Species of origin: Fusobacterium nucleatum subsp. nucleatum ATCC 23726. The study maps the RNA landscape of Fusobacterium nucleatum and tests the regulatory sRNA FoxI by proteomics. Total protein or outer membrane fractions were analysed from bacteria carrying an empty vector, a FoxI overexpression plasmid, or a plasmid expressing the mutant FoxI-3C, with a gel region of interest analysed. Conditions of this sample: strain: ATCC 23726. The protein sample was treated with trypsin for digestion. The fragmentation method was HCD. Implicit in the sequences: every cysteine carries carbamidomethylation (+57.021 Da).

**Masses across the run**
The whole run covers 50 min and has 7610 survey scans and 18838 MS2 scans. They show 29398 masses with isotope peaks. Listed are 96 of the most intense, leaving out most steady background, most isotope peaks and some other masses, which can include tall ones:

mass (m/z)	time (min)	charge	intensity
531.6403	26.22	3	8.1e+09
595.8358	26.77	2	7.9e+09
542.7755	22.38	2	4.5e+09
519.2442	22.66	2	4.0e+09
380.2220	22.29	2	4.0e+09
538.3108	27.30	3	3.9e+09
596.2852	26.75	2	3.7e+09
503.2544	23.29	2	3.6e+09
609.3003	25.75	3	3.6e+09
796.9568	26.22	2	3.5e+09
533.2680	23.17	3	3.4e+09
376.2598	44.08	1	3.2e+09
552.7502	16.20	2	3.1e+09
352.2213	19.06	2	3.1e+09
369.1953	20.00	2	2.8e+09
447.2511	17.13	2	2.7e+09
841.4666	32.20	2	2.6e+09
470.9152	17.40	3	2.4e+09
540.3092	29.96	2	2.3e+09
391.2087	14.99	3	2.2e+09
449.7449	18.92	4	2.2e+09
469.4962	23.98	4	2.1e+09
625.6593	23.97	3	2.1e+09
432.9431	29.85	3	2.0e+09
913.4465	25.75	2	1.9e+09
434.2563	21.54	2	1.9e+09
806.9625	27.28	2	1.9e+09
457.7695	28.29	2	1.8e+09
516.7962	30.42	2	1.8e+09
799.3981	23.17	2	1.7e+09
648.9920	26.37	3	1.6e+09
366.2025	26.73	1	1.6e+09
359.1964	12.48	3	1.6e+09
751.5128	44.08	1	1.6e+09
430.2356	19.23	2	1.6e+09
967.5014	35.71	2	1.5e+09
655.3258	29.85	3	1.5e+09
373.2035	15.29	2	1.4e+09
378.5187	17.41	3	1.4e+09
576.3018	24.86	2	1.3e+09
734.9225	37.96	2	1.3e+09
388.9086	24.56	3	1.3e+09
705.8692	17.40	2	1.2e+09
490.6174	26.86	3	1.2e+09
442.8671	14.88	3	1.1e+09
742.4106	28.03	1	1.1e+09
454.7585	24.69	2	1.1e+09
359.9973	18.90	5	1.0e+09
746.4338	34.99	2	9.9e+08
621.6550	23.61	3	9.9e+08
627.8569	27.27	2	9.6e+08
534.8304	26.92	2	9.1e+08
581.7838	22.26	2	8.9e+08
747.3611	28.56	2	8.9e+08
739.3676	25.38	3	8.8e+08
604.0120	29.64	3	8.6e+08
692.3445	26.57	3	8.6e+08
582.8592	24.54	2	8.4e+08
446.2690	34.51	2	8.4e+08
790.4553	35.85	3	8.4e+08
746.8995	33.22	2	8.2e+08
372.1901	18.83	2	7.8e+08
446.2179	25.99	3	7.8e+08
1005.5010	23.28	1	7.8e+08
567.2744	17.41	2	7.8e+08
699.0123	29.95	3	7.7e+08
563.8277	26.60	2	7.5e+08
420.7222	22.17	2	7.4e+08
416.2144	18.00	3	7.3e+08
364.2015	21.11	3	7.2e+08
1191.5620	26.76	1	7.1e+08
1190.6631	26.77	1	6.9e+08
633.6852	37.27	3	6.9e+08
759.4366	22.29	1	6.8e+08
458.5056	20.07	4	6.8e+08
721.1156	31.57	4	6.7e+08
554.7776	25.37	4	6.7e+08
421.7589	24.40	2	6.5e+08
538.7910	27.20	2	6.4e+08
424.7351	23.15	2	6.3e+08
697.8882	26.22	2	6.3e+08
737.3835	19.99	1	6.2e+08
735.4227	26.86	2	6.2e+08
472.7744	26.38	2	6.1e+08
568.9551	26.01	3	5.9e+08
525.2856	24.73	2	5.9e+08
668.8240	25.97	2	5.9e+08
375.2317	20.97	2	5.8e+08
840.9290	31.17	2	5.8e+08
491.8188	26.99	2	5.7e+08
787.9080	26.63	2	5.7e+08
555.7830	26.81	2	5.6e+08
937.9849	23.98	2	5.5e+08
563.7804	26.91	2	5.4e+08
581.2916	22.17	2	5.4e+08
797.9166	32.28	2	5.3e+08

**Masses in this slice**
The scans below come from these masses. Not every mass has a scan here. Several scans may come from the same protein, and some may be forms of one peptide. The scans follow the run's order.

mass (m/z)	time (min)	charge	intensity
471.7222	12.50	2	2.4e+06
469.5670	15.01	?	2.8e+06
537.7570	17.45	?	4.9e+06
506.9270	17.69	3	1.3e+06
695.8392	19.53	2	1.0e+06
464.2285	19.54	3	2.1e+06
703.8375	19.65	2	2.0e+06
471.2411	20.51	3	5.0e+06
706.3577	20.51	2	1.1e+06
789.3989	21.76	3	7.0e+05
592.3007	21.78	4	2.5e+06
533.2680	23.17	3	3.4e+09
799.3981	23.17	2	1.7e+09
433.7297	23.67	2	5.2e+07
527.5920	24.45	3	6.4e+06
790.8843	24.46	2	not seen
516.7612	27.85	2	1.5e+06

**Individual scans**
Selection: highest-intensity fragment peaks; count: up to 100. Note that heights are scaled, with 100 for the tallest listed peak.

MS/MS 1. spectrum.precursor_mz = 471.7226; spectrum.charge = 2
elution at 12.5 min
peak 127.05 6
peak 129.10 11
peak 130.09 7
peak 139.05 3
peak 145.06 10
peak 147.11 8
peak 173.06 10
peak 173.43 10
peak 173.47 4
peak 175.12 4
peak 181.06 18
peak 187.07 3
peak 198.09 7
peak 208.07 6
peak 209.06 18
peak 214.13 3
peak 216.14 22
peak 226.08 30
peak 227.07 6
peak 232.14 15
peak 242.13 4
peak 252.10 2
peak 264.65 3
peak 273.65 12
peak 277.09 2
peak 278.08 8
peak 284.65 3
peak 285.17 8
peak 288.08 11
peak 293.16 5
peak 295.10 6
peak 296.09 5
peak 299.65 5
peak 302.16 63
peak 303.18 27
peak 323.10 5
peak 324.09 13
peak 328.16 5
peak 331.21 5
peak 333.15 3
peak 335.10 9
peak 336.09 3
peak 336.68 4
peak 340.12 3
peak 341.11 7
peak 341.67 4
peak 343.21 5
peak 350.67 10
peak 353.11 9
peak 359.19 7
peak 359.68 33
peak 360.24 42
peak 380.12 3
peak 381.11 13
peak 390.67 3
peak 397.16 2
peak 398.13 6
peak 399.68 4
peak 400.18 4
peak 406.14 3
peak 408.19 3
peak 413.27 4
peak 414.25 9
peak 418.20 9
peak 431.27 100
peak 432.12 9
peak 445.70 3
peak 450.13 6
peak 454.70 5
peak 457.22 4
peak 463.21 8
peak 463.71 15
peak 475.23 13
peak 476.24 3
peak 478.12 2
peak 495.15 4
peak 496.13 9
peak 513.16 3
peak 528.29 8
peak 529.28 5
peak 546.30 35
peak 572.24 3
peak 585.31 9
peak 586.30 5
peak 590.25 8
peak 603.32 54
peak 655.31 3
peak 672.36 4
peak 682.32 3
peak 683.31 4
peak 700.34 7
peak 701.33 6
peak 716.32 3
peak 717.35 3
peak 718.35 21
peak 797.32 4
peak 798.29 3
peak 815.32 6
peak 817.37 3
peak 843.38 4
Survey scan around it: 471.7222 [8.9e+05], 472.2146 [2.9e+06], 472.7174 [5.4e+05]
Peptide candidates:
#1 (-17.03)-QNNGDAGRK - 99%
Source protein: Major outer membrane protein (HMPREF0397_1003, D5RCR8)
Explained peaks: 129.10: y1-H2O, 130.09: y1-NH3, 145.06: int(GD-CO), 147.11: y1, 173.06: int(GD), 187.07: int(DA), 198.09: a2, 208.07: b2-H2O, 209.06: b2-NH3, 214.13: int(GR), 216.14: y4++, 226.08: b2, 264.65: y5-H2O++, 273.65: y5++, 285.17: int(AGR), 293.16: y6-H2O++, 302.16: y6++, 323.10: b3-NH3, 343.21: y3-NH3, 350.67: y7-NH3++, 359.19: y7++, 360.24: y3, 380.12: b4-NH3, 414.25: y4-NH3, 431.27: y4, 463.21: parent-NH3++, 495.15: b5-NH3, 528.29: y5-H2O, 546.30: y5, 585.31: y6-H2O, 603.32: y6, 700.34: y7-NH3

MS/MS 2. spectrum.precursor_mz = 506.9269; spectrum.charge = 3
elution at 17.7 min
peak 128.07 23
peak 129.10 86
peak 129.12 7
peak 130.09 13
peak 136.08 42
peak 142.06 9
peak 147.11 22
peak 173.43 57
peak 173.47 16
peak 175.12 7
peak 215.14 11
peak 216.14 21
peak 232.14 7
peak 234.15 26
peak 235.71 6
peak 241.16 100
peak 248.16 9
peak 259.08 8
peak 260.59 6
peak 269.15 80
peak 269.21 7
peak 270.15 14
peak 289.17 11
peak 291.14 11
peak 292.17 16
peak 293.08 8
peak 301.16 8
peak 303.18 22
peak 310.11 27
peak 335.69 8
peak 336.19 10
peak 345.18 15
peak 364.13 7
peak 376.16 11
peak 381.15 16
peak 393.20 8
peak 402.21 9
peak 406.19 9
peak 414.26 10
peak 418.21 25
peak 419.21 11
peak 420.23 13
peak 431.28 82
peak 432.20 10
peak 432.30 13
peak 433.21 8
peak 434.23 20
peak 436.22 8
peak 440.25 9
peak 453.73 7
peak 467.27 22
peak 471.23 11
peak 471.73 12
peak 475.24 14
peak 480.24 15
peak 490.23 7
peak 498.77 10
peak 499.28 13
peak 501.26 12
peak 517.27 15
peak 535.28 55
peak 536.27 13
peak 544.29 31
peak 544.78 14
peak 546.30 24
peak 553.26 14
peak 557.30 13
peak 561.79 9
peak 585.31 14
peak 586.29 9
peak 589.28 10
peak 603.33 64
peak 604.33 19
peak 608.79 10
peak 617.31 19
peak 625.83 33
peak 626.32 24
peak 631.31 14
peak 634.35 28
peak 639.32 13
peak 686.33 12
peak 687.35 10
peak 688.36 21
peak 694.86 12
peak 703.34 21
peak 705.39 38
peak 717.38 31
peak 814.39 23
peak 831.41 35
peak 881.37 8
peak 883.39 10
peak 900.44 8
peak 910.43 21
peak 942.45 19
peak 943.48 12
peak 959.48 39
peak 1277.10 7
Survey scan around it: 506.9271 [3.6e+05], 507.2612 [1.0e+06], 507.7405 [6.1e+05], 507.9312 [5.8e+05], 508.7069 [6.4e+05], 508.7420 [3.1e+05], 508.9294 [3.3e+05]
Relative to scan 1, this peptide measures about 576.33 Da heavier. Recurring here: scan 1's y1, y4, y4++, y5 and y6.
Peptide candidates:
#1 (+26.02)-LEYKQNNGDAGRK - 85%
Source protein: Major outer membrane protein (HMPREF0397_1003, D5RCR8)
Explained peaks: 129.10: y1-H2O, 130.09: y1-NH3, 136.08: Imm-Y, 147.11: y1, 216.14: y4++, 241.16: a2, 269.15: b2, 292.17: int(YK), 335.69: b5-H2O++, 393.20: b6-NH3++, 414.26: y4-NH3, 420.23: int(YKQ), 431.28: y4, 471.23: y9-H2O++, 471.73: y9-NH3++, 480.24: y9++, 501.26: parent-NH3+++, 535.28: y10-H2O++, 544.29: y10++, 546.30: y5, 585.31: y6-H2O, 586.29: y6-NH3, 603.33: y6, 608.79: b11++, 617.31: y11-NH3++, 625.83: y11++, 717.38: y7, 814.39: y8-NH3, 831.41: y8, 942.45: y9-NH3, 959.48: y9

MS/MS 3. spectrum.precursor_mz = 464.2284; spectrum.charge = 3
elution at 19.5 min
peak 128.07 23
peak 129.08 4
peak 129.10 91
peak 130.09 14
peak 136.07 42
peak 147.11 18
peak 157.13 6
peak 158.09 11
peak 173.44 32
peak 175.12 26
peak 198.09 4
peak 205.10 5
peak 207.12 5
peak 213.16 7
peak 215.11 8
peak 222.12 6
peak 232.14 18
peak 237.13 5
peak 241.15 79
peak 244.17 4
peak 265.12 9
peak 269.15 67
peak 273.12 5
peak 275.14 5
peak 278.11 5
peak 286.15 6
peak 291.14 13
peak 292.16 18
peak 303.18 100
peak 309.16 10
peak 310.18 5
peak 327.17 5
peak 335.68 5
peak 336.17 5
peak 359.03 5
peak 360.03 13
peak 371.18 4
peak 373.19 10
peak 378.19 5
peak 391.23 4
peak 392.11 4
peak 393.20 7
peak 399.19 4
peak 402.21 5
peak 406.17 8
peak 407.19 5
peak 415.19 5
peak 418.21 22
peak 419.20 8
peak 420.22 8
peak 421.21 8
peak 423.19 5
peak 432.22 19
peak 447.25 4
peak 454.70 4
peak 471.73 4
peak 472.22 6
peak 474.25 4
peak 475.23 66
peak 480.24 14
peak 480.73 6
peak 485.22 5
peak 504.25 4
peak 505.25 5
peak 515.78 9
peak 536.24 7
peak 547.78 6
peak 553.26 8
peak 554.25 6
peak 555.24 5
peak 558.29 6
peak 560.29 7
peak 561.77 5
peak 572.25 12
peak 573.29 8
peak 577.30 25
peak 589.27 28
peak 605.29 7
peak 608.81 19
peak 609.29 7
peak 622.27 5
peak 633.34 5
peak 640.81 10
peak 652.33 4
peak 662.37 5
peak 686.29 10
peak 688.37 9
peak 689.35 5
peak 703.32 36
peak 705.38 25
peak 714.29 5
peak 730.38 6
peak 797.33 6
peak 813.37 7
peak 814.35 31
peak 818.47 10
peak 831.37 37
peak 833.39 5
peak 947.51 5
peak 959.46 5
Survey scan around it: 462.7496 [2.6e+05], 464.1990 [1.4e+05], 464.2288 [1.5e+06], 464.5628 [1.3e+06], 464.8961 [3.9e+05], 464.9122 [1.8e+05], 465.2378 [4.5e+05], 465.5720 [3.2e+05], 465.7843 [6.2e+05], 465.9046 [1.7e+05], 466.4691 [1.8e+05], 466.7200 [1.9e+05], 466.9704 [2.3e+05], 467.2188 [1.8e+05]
Compared with scan 2, this peptide measures about 128.10 Da lighter. The peaks in common include scan 2's b2. Shifted by that mass: scan 2's y4 to 303.18 (y3 here), y5 to 418.21 (y4 here), y6 to 475.23 (y5 here), y7 to 589.27 (y6 here), y8 to 703.32 (y7 here).
Peptide candidates:
#1 (+26.02)-LEYKQNNGDAGR - 90%
Source protein: Major outer membrane protein (HMPREF0397_1003, D5RCR8)
Explained peaks: 136.07: Imm-Y, 158.09: y1-NH3, 175.12: y1, 215.11: y2-NH3, 232.14: y2, 241.15: a2, 269.15: b2, 286.15: y3-NH3, 303.18: y3, 335.68: b5-H2O++, 336.17: b5-NH3++, 393.20: b6-NH3++, 407.19: y8-H2O++, 418.21: y4, 420.22: int(YKQ), 432.22: b3, 471.73: y9-NH3++, 475.23: y5, 480.24: y9++, 536.24: b9-NH3++, 553.26: y10-NH3++, 561.77: y10++, 572.25: y6-NH3, 589.27: y6, 686.29: y7-NH3, 688.37: b5, 703.32: y7, 813.37: y8-H2O, 814.35: y8-NH3, 831.37: y8, 959.46: y9

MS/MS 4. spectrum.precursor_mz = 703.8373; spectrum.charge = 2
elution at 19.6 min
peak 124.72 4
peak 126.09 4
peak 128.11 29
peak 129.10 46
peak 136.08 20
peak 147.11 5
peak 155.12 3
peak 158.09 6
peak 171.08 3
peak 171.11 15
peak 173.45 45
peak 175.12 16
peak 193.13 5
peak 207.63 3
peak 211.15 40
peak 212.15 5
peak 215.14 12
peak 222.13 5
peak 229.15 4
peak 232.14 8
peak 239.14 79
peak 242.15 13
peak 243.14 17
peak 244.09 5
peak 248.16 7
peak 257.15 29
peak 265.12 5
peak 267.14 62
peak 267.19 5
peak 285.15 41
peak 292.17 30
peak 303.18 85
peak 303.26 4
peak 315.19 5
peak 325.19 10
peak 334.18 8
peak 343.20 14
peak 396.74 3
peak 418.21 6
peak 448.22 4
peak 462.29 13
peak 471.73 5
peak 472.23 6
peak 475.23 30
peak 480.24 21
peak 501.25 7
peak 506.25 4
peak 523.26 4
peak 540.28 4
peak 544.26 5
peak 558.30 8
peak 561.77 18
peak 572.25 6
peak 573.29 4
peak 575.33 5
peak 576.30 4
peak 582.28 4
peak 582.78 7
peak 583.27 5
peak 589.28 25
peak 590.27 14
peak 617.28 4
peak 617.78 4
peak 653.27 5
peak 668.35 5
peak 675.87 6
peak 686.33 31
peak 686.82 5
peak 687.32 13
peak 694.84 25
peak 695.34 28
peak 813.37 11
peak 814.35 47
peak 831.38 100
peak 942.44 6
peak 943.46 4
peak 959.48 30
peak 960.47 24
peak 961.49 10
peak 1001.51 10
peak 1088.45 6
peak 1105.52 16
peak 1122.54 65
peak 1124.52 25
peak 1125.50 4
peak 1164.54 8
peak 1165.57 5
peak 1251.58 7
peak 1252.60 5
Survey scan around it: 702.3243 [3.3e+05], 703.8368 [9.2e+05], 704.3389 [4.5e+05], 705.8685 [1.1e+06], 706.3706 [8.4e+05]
Peptide candidates: no peptide assigned

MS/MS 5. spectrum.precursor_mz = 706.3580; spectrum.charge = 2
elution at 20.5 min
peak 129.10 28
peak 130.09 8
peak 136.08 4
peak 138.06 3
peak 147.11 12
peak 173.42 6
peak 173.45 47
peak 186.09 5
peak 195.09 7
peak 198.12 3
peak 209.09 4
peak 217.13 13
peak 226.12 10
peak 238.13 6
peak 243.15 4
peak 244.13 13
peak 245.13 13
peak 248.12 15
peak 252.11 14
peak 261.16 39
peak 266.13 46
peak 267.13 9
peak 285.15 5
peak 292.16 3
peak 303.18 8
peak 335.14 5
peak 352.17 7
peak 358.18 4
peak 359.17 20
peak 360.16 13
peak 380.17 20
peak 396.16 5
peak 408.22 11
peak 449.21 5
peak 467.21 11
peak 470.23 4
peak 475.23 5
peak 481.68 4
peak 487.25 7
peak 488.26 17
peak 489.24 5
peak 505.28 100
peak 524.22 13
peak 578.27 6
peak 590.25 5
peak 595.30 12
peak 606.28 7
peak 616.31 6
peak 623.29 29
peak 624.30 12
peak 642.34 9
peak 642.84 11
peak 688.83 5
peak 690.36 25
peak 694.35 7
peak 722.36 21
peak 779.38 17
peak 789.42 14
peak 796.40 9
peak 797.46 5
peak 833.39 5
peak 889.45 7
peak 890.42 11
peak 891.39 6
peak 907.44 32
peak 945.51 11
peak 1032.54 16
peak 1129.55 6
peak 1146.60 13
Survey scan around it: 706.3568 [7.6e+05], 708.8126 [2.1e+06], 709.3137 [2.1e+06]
Peptide candidates:
#1 AGHNSGVVGQPFNK - 99%
Source protein: Major outer membrane protein (HMPREF0397_1003, D5RCR8)
Explained peaks: 129.10: y1-H2O, 130.09: y1-NH3, 147.11: y1, 186.09: int(GQ), 195.09: int(GH), 198.12: int(QP-CO), 217.13: int(PF-CO), 226.12: int(QP), 238.13: a3, 244.13: y2-NH3, 245.13: int(PF), 248.12: b3-H2O, 252.11: int(HN), 261.16: y2, 266.13: b3, 358.18: int(NSGV), 359.17: int(PFN), 380.17: b4, 396.16: int(GHNS), 408.22: y3, 467.21: b5, 488.26: y4-NH3, 505.28: y4, 524.22: b6, 595.30: a7, 616.31: y5-NH3, 623.29: b7, 624.30: b13-H2O++, 642.34: y12++, 642.84: y12++ 13C, 690.36: y6, 722.36: b8, 779.38: b9, 789.42: y7, 890.42: b10-NH3, 907.44: b10, 945.51: y9, 1032.54: y10, 1129.55: y11-NH3, 1146.60: y11

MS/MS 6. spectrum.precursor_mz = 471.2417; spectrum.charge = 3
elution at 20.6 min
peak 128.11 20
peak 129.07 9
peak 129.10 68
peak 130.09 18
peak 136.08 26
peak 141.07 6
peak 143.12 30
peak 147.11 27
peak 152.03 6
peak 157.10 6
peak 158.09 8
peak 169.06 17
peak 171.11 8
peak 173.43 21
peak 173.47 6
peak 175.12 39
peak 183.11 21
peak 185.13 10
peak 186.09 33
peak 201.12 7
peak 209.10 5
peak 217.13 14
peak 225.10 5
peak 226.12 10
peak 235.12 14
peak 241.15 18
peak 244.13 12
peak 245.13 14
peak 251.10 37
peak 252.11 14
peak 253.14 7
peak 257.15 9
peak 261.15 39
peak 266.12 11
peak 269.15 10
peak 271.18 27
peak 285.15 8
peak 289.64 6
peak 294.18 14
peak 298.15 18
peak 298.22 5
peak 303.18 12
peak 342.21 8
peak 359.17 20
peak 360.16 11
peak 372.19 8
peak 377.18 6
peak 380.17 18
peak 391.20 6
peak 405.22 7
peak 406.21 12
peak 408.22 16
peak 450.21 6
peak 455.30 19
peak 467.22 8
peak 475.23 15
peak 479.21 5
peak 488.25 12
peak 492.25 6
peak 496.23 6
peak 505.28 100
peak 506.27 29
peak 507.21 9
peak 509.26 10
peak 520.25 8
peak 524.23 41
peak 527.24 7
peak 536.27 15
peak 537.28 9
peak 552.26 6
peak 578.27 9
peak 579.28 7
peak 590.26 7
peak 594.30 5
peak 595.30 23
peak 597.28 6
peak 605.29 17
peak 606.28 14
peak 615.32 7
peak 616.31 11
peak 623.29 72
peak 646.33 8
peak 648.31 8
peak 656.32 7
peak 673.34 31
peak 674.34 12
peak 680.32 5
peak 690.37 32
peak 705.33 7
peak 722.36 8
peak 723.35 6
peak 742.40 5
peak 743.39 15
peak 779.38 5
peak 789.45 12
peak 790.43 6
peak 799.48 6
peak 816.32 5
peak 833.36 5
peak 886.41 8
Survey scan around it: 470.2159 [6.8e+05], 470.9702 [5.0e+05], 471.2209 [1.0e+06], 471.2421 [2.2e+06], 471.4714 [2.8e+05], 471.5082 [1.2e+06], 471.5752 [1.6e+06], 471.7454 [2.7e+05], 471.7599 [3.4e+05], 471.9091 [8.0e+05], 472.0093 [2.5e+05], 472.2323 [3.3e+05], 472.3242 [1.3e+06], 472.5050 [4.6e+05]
The same neutral mass as scan 5, in a different charge state and at about the same time. Shared peaks include that scan's b7, b8, b9, y1, y2, y3, y4 and y6.
Peptide candidates:
#1 AGHNSGVVGQPFNK - 99%
Source protein: Major outer membrane protein (HMPREF0397_1003, D5RCR8)
Explained peaks: 129.07: b2, 129.10: y1-H2O, 130.09: y1-NH3, 147.11: y1, 225.10: b5-H2O++, 244.13: y2-NH3, 253.14: y4++, 261.15: y2, 266.12: b3, 359.17: int(PFN), 380.17: b4, 391.20: y3-NH3, 408.22: y3, 488.25: y4-NH3, 496.23: a6, 505.28: y4, 524.23: b6, 595.30: a7, 605.29: b7-H2O, 616.31: y5-NH3, 623.29: b7, 673.34: y6-NH3, 690.37: y6, 705.33: b8-NH3, 722.36: b8, 779.38: b9

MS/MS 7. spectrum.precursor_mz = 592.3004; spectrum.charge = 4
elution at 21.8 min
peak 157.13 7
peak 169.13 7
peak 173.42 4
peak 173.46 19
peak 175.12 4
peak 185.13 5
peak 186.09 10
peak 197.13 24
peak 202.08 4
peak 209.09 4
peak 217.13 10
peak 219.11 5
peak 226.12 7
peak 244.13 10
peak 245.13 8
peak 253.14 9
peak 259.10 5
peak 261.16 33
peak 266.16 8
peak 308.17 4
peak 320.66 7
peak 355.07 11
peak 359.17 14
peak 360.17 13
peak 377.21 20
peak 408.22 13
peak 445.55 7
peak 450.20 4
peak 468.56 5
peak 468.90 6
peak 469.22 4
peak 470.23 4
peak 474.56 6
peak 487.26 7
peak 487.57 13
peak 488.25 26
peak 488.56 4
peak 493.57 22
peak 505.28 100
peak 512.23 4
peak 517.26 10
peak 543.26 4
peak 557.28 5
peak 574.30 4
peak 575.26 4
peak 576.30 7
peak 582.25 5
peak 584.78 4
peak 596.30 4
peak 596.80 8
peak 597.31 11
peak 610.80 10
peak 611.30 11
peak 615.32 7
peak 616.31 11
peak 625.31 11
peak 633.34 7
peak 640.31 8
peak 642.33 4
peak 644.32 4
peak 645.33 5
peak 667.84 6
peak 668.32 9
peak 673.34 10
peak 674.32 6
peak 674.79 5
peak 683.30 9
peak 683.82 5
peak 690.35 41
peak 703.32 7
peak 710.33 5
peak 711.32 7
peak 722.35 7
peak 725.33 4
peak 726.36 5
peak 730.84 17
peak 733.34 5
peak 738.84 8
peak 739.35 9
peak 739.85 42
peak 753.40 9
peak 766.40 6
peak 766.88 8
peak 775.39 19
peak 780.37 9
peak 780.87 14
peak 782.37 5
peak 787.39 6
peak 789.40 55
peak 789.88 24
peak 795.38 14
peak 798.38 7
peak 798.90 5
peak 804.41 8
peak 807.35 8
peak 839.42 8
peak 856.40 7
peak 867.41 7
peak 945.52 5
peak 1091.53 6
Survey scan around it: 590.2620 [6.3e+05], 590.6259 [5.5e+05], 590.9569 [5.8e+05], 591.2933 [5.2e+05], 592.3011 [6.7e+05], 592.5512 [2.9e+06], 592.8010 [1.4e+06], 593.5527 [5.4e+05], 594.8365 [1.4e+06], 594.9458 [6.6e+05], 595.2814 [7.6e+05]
Relative to scan 6, this peptide measures about 954.47 Da heavier. Recurring here: scan 6's y2, y3, y4, y4++ and y6.
Peptide candidates:
#1 (+42.01)-LGYQHKWAGHNSGVVGQPFNK - 85%
Source protein: Major outer membrane protein (HMPREF0397_1003, D5RCR8)
Explained peaks: 185.13: a2, 244.13: y2-NH3, 253.14: y4++, 259.10: int(NSG), 261.16: y2, 359.17: int(PFN), 408.22: y3, 445.55: b11+++, 474.56: b12+++, 488.25: y4-NH3, 493.57: b13+++, 505.28: y4, 557.28: int(YQHK), 610.80: b10++, 616.31: y5-NH3, 633.34: y5, 642.33: y12++, 673.34: y6-NH3, 690.35: y6, 730.84: b13-H2O++, 739.85: b13++, 780.37: b14-H2O++, 780.87: b14-NH3++, 789.40: parent+++, 945.52: y9

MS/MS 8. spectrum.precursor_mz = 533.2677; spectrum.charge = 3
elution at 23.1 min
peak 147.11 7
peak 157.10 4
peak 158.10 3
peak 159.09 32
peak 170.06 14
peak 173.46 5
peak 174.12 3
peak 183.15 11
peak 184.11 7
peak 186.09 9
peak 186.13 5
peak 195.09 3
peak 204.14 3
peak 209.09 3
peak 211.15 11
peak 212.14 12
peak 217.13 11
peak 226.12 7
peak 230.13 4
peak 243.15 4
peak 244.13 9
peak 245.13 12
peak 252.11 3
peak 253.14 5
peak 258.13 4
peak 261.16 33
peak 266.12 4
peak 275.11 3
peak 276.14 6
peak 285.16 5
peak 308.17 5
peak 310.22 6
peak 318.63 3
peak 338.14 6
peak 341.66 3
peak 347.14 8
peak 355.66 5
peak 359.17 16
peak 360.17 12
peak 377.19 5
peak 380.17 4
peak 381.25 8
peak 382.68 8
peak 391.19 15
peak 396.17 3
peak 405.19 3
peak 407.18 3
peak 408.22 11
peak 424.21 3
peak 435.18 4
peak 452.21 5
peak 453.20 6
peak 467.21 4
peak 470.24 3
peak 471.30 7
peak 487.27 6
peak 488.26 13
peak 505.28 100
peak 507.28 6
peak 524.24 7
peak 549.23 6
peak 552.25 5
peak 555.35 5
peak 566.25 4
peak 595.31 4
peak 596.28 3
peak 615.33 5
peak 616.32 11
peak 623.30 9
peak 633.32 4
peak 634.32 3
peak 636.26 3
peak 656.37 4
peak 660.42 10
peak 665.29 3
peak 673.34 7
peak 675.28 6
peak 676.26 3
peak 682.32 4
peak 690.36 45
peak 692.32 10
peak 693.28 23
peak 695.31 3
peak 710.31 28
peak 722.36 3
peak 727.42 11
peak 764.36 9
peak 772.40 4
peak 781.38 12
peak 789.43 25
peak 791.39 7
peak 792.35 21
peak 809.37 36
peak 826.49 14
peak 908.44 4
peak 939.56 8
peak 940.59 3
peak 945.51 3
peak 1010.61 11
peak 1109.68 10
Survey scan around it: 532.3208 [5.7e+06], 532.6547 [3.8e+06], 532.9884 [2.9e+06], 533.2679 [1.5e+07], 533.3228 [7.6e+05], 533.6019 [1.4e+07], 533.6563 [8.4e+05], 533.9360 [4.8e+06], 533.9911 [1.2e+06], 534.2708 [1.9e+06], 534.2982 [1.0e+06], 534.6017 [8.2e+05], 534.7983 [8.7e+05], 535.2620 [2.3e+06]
Against scan 6, this peptide measures about 186.08 Da heavier. The peaks in common include that scan's y1, y2, y3, y4, y4++ and y6. Shifted by that mass: that scan's b3 to 452.21 (b4 here), b4 to 566.25 (b5 here), b6 to 710.31 (b7 here), b7 to 809.37 (b8 here), b8 to 908.44 (b9 here).
Peptide candidates:
#1 WAGHNSGVVGQPFNK - 99%
Source protein: Major outer membrane protein (HMPREF0397_1003, D5RCR8)
Explained peaks: 147.11: y1, 157.10: int(GV), 159.09: Imm-W, 186.09: int(GQ), 195.09: int(GH), 217.13: int(PF-CO), 226.12: int(QP), 230.13: a2, 243.15: y2-H2O, 244.13: y2-NH3, 245.13: int(PF), 252.11: int(HN), 253.14: y4++, 258.13: b2, 261.16: y2, 266.12: int(AGH), 275.11: b5-NH3++, 285.16: int(VGQ), 318.63: b6-NH3++, 347.14: b7-NH3++, 355.66: b7++, 359.17: int(PFN), 380.17: int(AGHN), 391.19: y3-NH3, 396.17: int(GHNS), 405.19: b8++, 408.22: y3, 424.21: a4, 452.21: b4, 487.27: y4-H2O, 488.26: y4-NH3, 505.28: y4, 549.23: b5-NH3, 566.25: b5, 616.32: y5-NH3, 633.32: y12-H2O++, 636.26: b6-NH3, 673.34: y6-NH3, 690.36: y6, 693.28: b7-NH3, 710.31: b7, 772.40: y7-NH3, 781.38: a8, 789.43: y7, 792.35: b8-NH3, 809.37: b8, 908.44: b9, 945.51: y9

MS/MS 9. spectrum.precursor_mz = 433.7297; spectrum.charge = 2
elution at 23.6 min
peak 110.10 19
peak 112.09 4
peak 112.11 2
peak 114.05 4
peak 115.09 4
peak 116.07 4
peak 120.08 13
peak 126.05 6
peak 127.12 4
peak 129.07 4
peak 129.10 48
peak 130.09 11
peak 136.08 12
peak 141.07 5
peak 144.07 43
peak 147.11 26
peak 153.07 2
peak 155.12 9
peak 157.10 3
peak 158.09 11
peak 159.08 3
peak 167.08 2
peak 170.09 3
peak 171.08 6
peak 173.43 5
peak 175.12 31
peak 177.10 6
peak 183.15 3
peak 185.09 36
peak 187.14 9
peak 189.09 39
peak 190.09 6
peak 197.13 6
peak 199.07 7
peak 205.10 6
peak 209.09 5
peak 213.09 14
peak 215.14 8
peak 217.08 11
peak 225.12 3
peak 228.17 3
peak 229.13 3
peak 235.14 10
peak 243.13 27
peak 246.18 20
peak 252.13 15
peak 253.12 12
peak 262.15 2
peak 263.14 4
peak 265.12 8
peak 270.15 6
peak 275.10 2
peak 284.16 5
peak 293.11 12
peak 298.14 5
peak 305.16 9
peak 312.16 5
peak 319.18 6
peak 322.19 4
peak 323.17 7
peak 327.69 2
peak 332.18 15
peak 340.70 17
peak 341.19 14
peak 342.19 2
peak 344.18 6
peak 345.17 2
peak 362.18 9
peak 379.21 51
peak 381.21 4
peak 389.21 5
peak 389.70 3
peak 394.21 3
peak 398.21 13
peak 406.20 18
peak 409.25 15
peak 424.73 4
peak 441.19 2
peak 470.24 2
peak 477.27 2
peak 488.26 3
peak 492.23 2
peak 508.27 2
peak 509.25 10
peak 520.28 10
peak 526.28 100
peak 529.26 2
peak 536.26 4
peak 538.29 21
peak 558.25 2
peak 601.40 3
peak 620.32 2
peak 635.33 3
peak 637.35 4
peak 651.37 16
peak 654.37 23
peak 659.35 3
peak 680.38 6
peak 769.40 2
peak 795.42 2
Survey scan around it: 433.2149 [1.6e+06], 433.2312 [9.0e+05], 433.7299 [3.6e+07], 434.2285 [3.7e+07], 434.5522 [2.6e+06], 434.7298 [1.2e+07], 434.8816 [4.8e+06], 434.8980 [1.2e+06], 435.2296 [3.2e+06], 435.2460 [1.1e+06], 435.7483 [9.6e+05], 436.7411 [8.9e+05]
Peptide candidates:
#1 (+26.02)-ADKFGFR - 80%
Source protein: Major outer membrane protein (HMPREF0397_1003, D5RCR8), if the peptide is right
Explained peaks: 112.09: Imm-R-NH3, 120.08: Imm-F, 158.09: y1-NH3, 175.12: y1, 185.09: a2, 213.09: b2, 305.16: y2-NH3, 319.18: y5-NH3++, 322.19: y2, 323.17: b3-H2O, 327.69: y5++, 362.18: y3-NH3, 379.21: y3, 424.73: parent-H2O++, 470.24: b4-H2O, 508.27: y4-H2O, 509.25: y4-NH3, 526.28: y4, 637.35: y5-NH3, 654.37: y5, 769.40: y6

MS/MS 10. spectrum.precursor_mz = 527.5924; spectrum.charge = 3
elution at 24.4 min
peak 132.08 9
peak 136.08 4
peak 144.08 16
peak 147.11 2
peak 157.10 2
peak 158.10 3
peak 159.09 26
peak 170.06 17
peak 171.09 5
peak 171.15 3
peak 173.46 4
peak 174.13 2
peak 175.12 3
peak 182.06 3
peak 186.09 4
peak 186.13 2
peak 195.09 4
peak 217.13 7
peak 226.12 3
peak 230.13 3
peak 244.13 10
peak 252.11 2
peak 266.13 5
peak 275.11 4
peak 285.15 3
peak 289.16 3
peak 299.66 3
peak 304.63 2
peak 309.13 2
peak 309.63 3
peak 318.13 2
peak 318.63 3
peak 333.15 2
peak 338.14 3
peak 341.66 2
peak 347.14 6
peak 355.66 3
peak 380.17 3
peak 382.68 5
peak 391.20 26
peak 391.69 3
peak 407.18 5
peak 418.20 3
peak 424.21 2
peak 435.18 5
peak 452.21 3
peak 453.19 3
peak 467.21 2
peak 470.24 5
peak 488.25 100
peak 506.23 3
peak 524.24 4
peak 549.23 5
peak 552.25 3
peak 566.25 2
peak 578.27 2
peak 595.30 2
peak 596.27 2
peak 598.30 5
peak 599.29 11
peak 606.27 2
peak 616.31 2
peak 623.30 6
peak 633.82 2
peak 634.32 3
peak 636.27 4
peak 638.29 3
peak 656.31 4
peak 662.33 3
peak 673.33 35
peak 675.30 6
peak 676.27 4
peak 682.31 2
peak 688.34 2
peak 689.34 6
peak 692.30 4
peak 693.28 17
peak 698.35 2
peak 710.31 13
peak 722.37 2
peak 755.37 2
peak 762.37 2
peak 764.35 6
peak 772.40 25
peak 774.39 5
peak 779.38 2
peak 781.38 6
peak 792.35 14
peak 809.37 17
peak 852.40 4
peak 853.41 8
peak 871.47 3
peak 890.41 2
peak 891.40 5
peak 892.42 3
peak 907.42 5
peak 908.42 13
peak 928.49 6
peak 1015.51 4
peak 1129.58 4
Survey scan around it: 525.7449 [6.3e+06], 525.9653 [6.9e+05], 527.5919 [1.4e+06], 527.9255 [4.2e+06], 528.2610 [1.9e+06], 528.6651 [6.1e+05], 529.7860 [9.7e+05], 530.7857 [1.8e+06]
Against scan 8, the neutral mass is about 17.03 Da lighter. Shared peaks include scan 8's b4, b5, b7, b7++, b8 and y1. Shifted by that mass: scan 8's y2 to 244.13, y3 to 391.20, y4 to 488.25, y6 to 673.33, y7 to 772.40.
Peptide candidates:
#1 WAGHNSGVVGQPFN(-17.03)K - 75%
Source protein: Major outer membrane protein (HMPREF0397_1003, D5RCR8), if the peptide is right
Explained peaks: 147.11: y1, 157.10: int(GV), 159.09: Imm-W, 186.09: int(GQ), 195.09: int(GH), 226.12: y2-H2O, 230.13: a2, 244.13: y2, 252.11: int(HN), 266.13: int(AGH), 275.11: b5-NH3++, 285.15: int(VGQ), 309.13: int(GHN), 318.13: b6-H2O++, 318.63: b6-NH3++, 347.14: b7-NH3++, 355.66: b7++, 380.17: int(AGHN), 391.20: y3, 424.21: a4, 452.21: b4, 470.24: y4-H2O, 488.25: y4, 549.23: b5-NH3, 566.25: b5, 599.29: y5-NH3, 616.31: y5, 633.82: y12++, 656.31: y6-NH3, 662.33: y13++, 673.33: y6, 682.31: a7, 689.34: y14-NH3++, 692.30: b7-H2O, 693.28: b7-NH3, 710.31: b7, 755.37: y7-NH3, 772.40: y7, 781.38: a8, 792.35: b8-NH3, 809.37: b8, 871.47: y8, 891.40: b9-NH3, 928.49: y9, 1015.51: y10, 1129.58: y11

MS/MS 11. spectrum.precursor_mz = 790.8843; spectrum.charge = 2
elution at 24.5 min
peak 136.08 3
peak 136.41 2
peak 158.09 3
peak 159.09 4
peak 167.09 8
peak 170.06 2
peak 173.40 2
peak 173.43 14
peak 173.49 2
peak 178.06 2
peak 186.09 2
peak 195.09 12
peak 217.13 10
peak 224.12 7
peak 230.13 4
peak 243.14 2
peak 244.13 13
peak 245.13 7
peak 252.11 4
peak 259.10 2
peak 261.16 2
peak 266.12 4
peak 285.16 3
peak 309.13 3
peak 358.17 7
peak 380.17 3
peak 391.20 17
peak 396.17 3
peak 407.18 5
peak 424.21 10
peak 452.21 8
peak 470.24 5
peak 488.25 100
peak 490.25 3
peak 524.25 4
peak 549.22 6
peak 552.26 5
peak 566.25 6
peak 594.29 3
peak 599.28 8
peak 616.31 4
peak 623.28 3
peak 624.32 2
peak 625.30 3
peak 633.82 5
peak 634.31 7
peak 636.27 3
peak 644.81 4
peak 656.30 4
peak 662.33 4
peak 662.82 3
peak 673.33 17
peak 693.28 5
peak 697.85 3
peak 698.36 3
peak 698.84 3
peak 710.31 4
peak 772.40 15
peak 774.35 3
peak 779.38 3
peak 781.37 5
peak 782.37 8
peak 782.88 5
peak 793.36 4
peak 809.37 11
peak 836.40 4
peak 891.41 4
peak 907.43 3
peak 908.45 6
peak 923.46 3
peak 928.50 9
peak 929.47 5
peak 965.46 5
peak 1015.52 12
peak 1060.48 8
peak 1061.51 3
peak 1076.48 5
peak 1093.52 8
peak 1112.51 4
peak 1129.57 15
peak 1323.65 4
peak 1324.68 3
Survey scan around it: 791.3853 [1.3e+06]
Compared with scan 8, the neutral mass is about 17.03 Da lighter. Shared peaks include scan 8's b4, b5, b7, b8 and b9. Shifted by that mass: scan 8's y2 to 244.13, y3 to 391.20, y4 to 488.25, y6 to 673.33, y7 to 772.40.
Peptide candidates:
#1 WAGHNSGVVGQPFN(-17.03)K - 70%
Source protein: Major outer membrane protein (HMPREF0397_1003, D5RCR8), if the peptide is right
Explained peaks: 158.09: int(GQ-CO), 159.09: Imm-W, 167.09: int(GH-CO), 186.09: int(GQ), 195.09: int(GH), 217.13: int(PF-CO), 230.13: a2, 244.13: y2, 245.13: int(PF), 259.10: int(NSG), 285.16: int(VGQ), 309.13: int(GHN), 380.17: int(AGHN), 391.20: y3, 396.17: int(GHNS), 424.21: a4, 452.21: b4, 470.24: y4-H2O, 488.25: y4, 549.22: b5-NH3, 566.25: b5, 599.28: y5-NH3, 616.31: y5, 625.30: y12-NH3++, 633.82: y12++, 656.30: y6-NH3, 662.33: y13++, 673.33: y6, 693.28: b7-NH3, 697.85: y14++, 710.31: b7, 772.40: y7, 782.37: parent-NH3++, 809.37: b8, 891.41: b9-NH3, 908.45: b9, 928.50: y9, 965.46: b10, 1015.52: y10, 1076.48: b11-NH3, 1093.52: b11, 1129.57: y11, 1323.65: y13

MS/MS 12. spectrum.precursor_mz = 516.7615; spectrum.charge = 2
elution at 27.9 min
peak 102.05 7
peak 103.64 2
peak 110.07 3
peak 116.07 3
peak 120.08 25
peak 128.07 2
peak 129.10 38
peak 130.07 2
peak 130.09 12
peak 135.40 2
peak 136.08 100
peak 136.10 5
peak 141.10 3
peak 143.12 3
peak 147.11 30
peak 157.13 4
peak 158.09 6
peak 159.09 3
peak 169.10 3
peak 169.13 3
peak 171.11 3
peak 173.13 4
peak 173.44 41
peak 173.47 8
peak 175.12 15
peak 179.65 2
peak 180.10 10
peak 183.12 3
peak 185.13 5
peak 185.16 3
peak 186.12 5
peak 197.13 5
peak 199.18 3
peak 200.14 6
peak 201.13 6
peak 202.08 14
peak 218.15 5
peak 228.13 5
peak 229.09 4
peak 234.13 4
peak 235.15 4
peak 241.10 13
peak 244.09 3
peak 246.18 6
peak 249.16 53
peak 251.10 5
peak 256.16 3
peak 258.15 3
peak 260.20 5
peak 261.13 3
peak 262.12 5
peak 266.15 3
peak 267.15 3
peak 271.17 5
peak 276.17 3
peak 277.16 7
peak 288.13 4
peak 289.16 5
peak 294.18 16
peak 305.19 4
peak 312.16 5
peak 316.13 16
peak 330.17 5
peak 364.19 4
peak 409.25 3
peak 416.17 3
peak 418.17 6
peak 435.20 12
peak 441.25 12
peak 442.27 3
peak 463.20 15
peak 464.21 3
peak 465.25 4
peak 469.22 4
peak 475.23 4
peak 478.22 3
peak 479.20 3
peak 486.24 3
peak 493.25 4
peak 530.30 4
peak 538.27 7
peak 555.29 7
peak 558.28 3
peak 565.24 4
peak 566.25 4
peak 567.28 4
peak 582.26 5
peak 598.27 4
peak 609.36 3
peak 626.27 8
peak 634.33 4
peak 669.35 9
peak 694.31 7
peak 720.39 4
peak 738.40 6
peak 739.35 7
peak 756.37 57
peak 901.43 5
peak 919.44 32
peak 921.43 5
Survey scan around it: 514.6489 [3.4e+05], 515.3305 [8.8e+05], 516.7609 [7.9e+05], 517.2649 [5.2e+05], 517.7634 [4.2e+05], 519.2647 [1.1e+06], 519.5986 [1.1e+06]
Peptide candidates:
#1 IYSNNFFK - 99%
Source protein: Major outer membrane protein (HMPREF0397_1003, D5RCR8)
Explained peaks: 120.08: Imm-F, 129.10: y1-H2O, 130.09: y1-NH3, 136.08: Imm-Y, 147.11: y1, 202.08: int(SN), 249.16: a2, 251.10: int(YS), 262.12: int(NF), 277.16: b2, 294.18: y2, 316.13: int(SNN), 364.19: b3, 441.25: y3, 463.20: int(SNNF), 538.27: y4-NH3, 555.29: y4, 669.35: y5, 739.35: b6, 756.37: y6, 901.43: y7-H2O, 919.44: y7

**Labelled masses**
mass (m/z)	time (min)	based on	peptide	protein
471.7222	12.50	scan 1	(-17.03)-QNNGDAGRK	Major outer membrane protein (D5RCR8)
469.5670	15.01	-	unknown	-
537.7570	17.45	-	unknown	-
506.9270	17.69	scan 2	(+26.02)-LEYKQNNGDAGRK	Major outer membrane protein (D5RCR8)
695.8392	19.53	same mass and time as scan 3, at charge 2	(+26.02)-LEYKQNNGDAGR	Major outer membrane protein (D5RCR8)
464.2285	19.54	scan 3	(+26.02)-LEYKQNNGDAGR	Major outer membrane protein (D5RCR8)
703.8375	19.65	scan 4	unknown	-
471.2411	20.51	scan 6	AGHNSGVVGQPFNK	Major outer membrane protein (D5RCR8)
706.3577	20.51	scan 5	AGHNSGVVGQPFNK	Major outer membrane protein (D5RCR8)
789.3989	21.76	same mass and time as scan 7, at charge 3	(+42.01)-LGYQHKWAGHNSGVVGQPFNK	Major outer membrane protein (D5RCR8)
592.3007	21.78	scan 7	(+42.01)-LGYQHKWAGHNSGVVGQPFNK	Major outer membrane protein (D5RCR8)
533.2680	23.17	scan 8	WAGHNSGVVGQPFNK	Major outer membrane protein (D5RCR8)
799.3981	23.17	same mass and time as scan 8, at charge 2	WAGHNSGVVGQPFNK	Major outer membrane protein (D5RCR8)
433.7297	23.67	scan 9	(+26.02)-ADKFGFR (uncertain)	Major outer membrane protein (D5RCR8), if the peptide is right
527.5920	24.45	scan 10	WAGHNSGVVGQPFN(-17.03)K (uncertain)	Major outer membrane protein (D5RCR8), if the peptide is right
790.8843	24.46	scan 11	WAGHNSGVVGQPFN(-17.03)K (uncertain)	Major outer membrane protein (D5RCR8), if the peptide is right
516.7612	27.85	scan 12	IYSNNFFK	Major outer membrane protein (D5RCR8)

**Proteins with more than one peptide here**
- Scans 1, 2, 3, 5, 6, 7, 8 and 12: 7 peptides of Major outer membrane protein (HMPREF0397_1003, D5RCR8). These scans cover residues 153-165, 179-186 and 194-214 of its 368 residues. Scans 9, 10 and 11 may belong here too.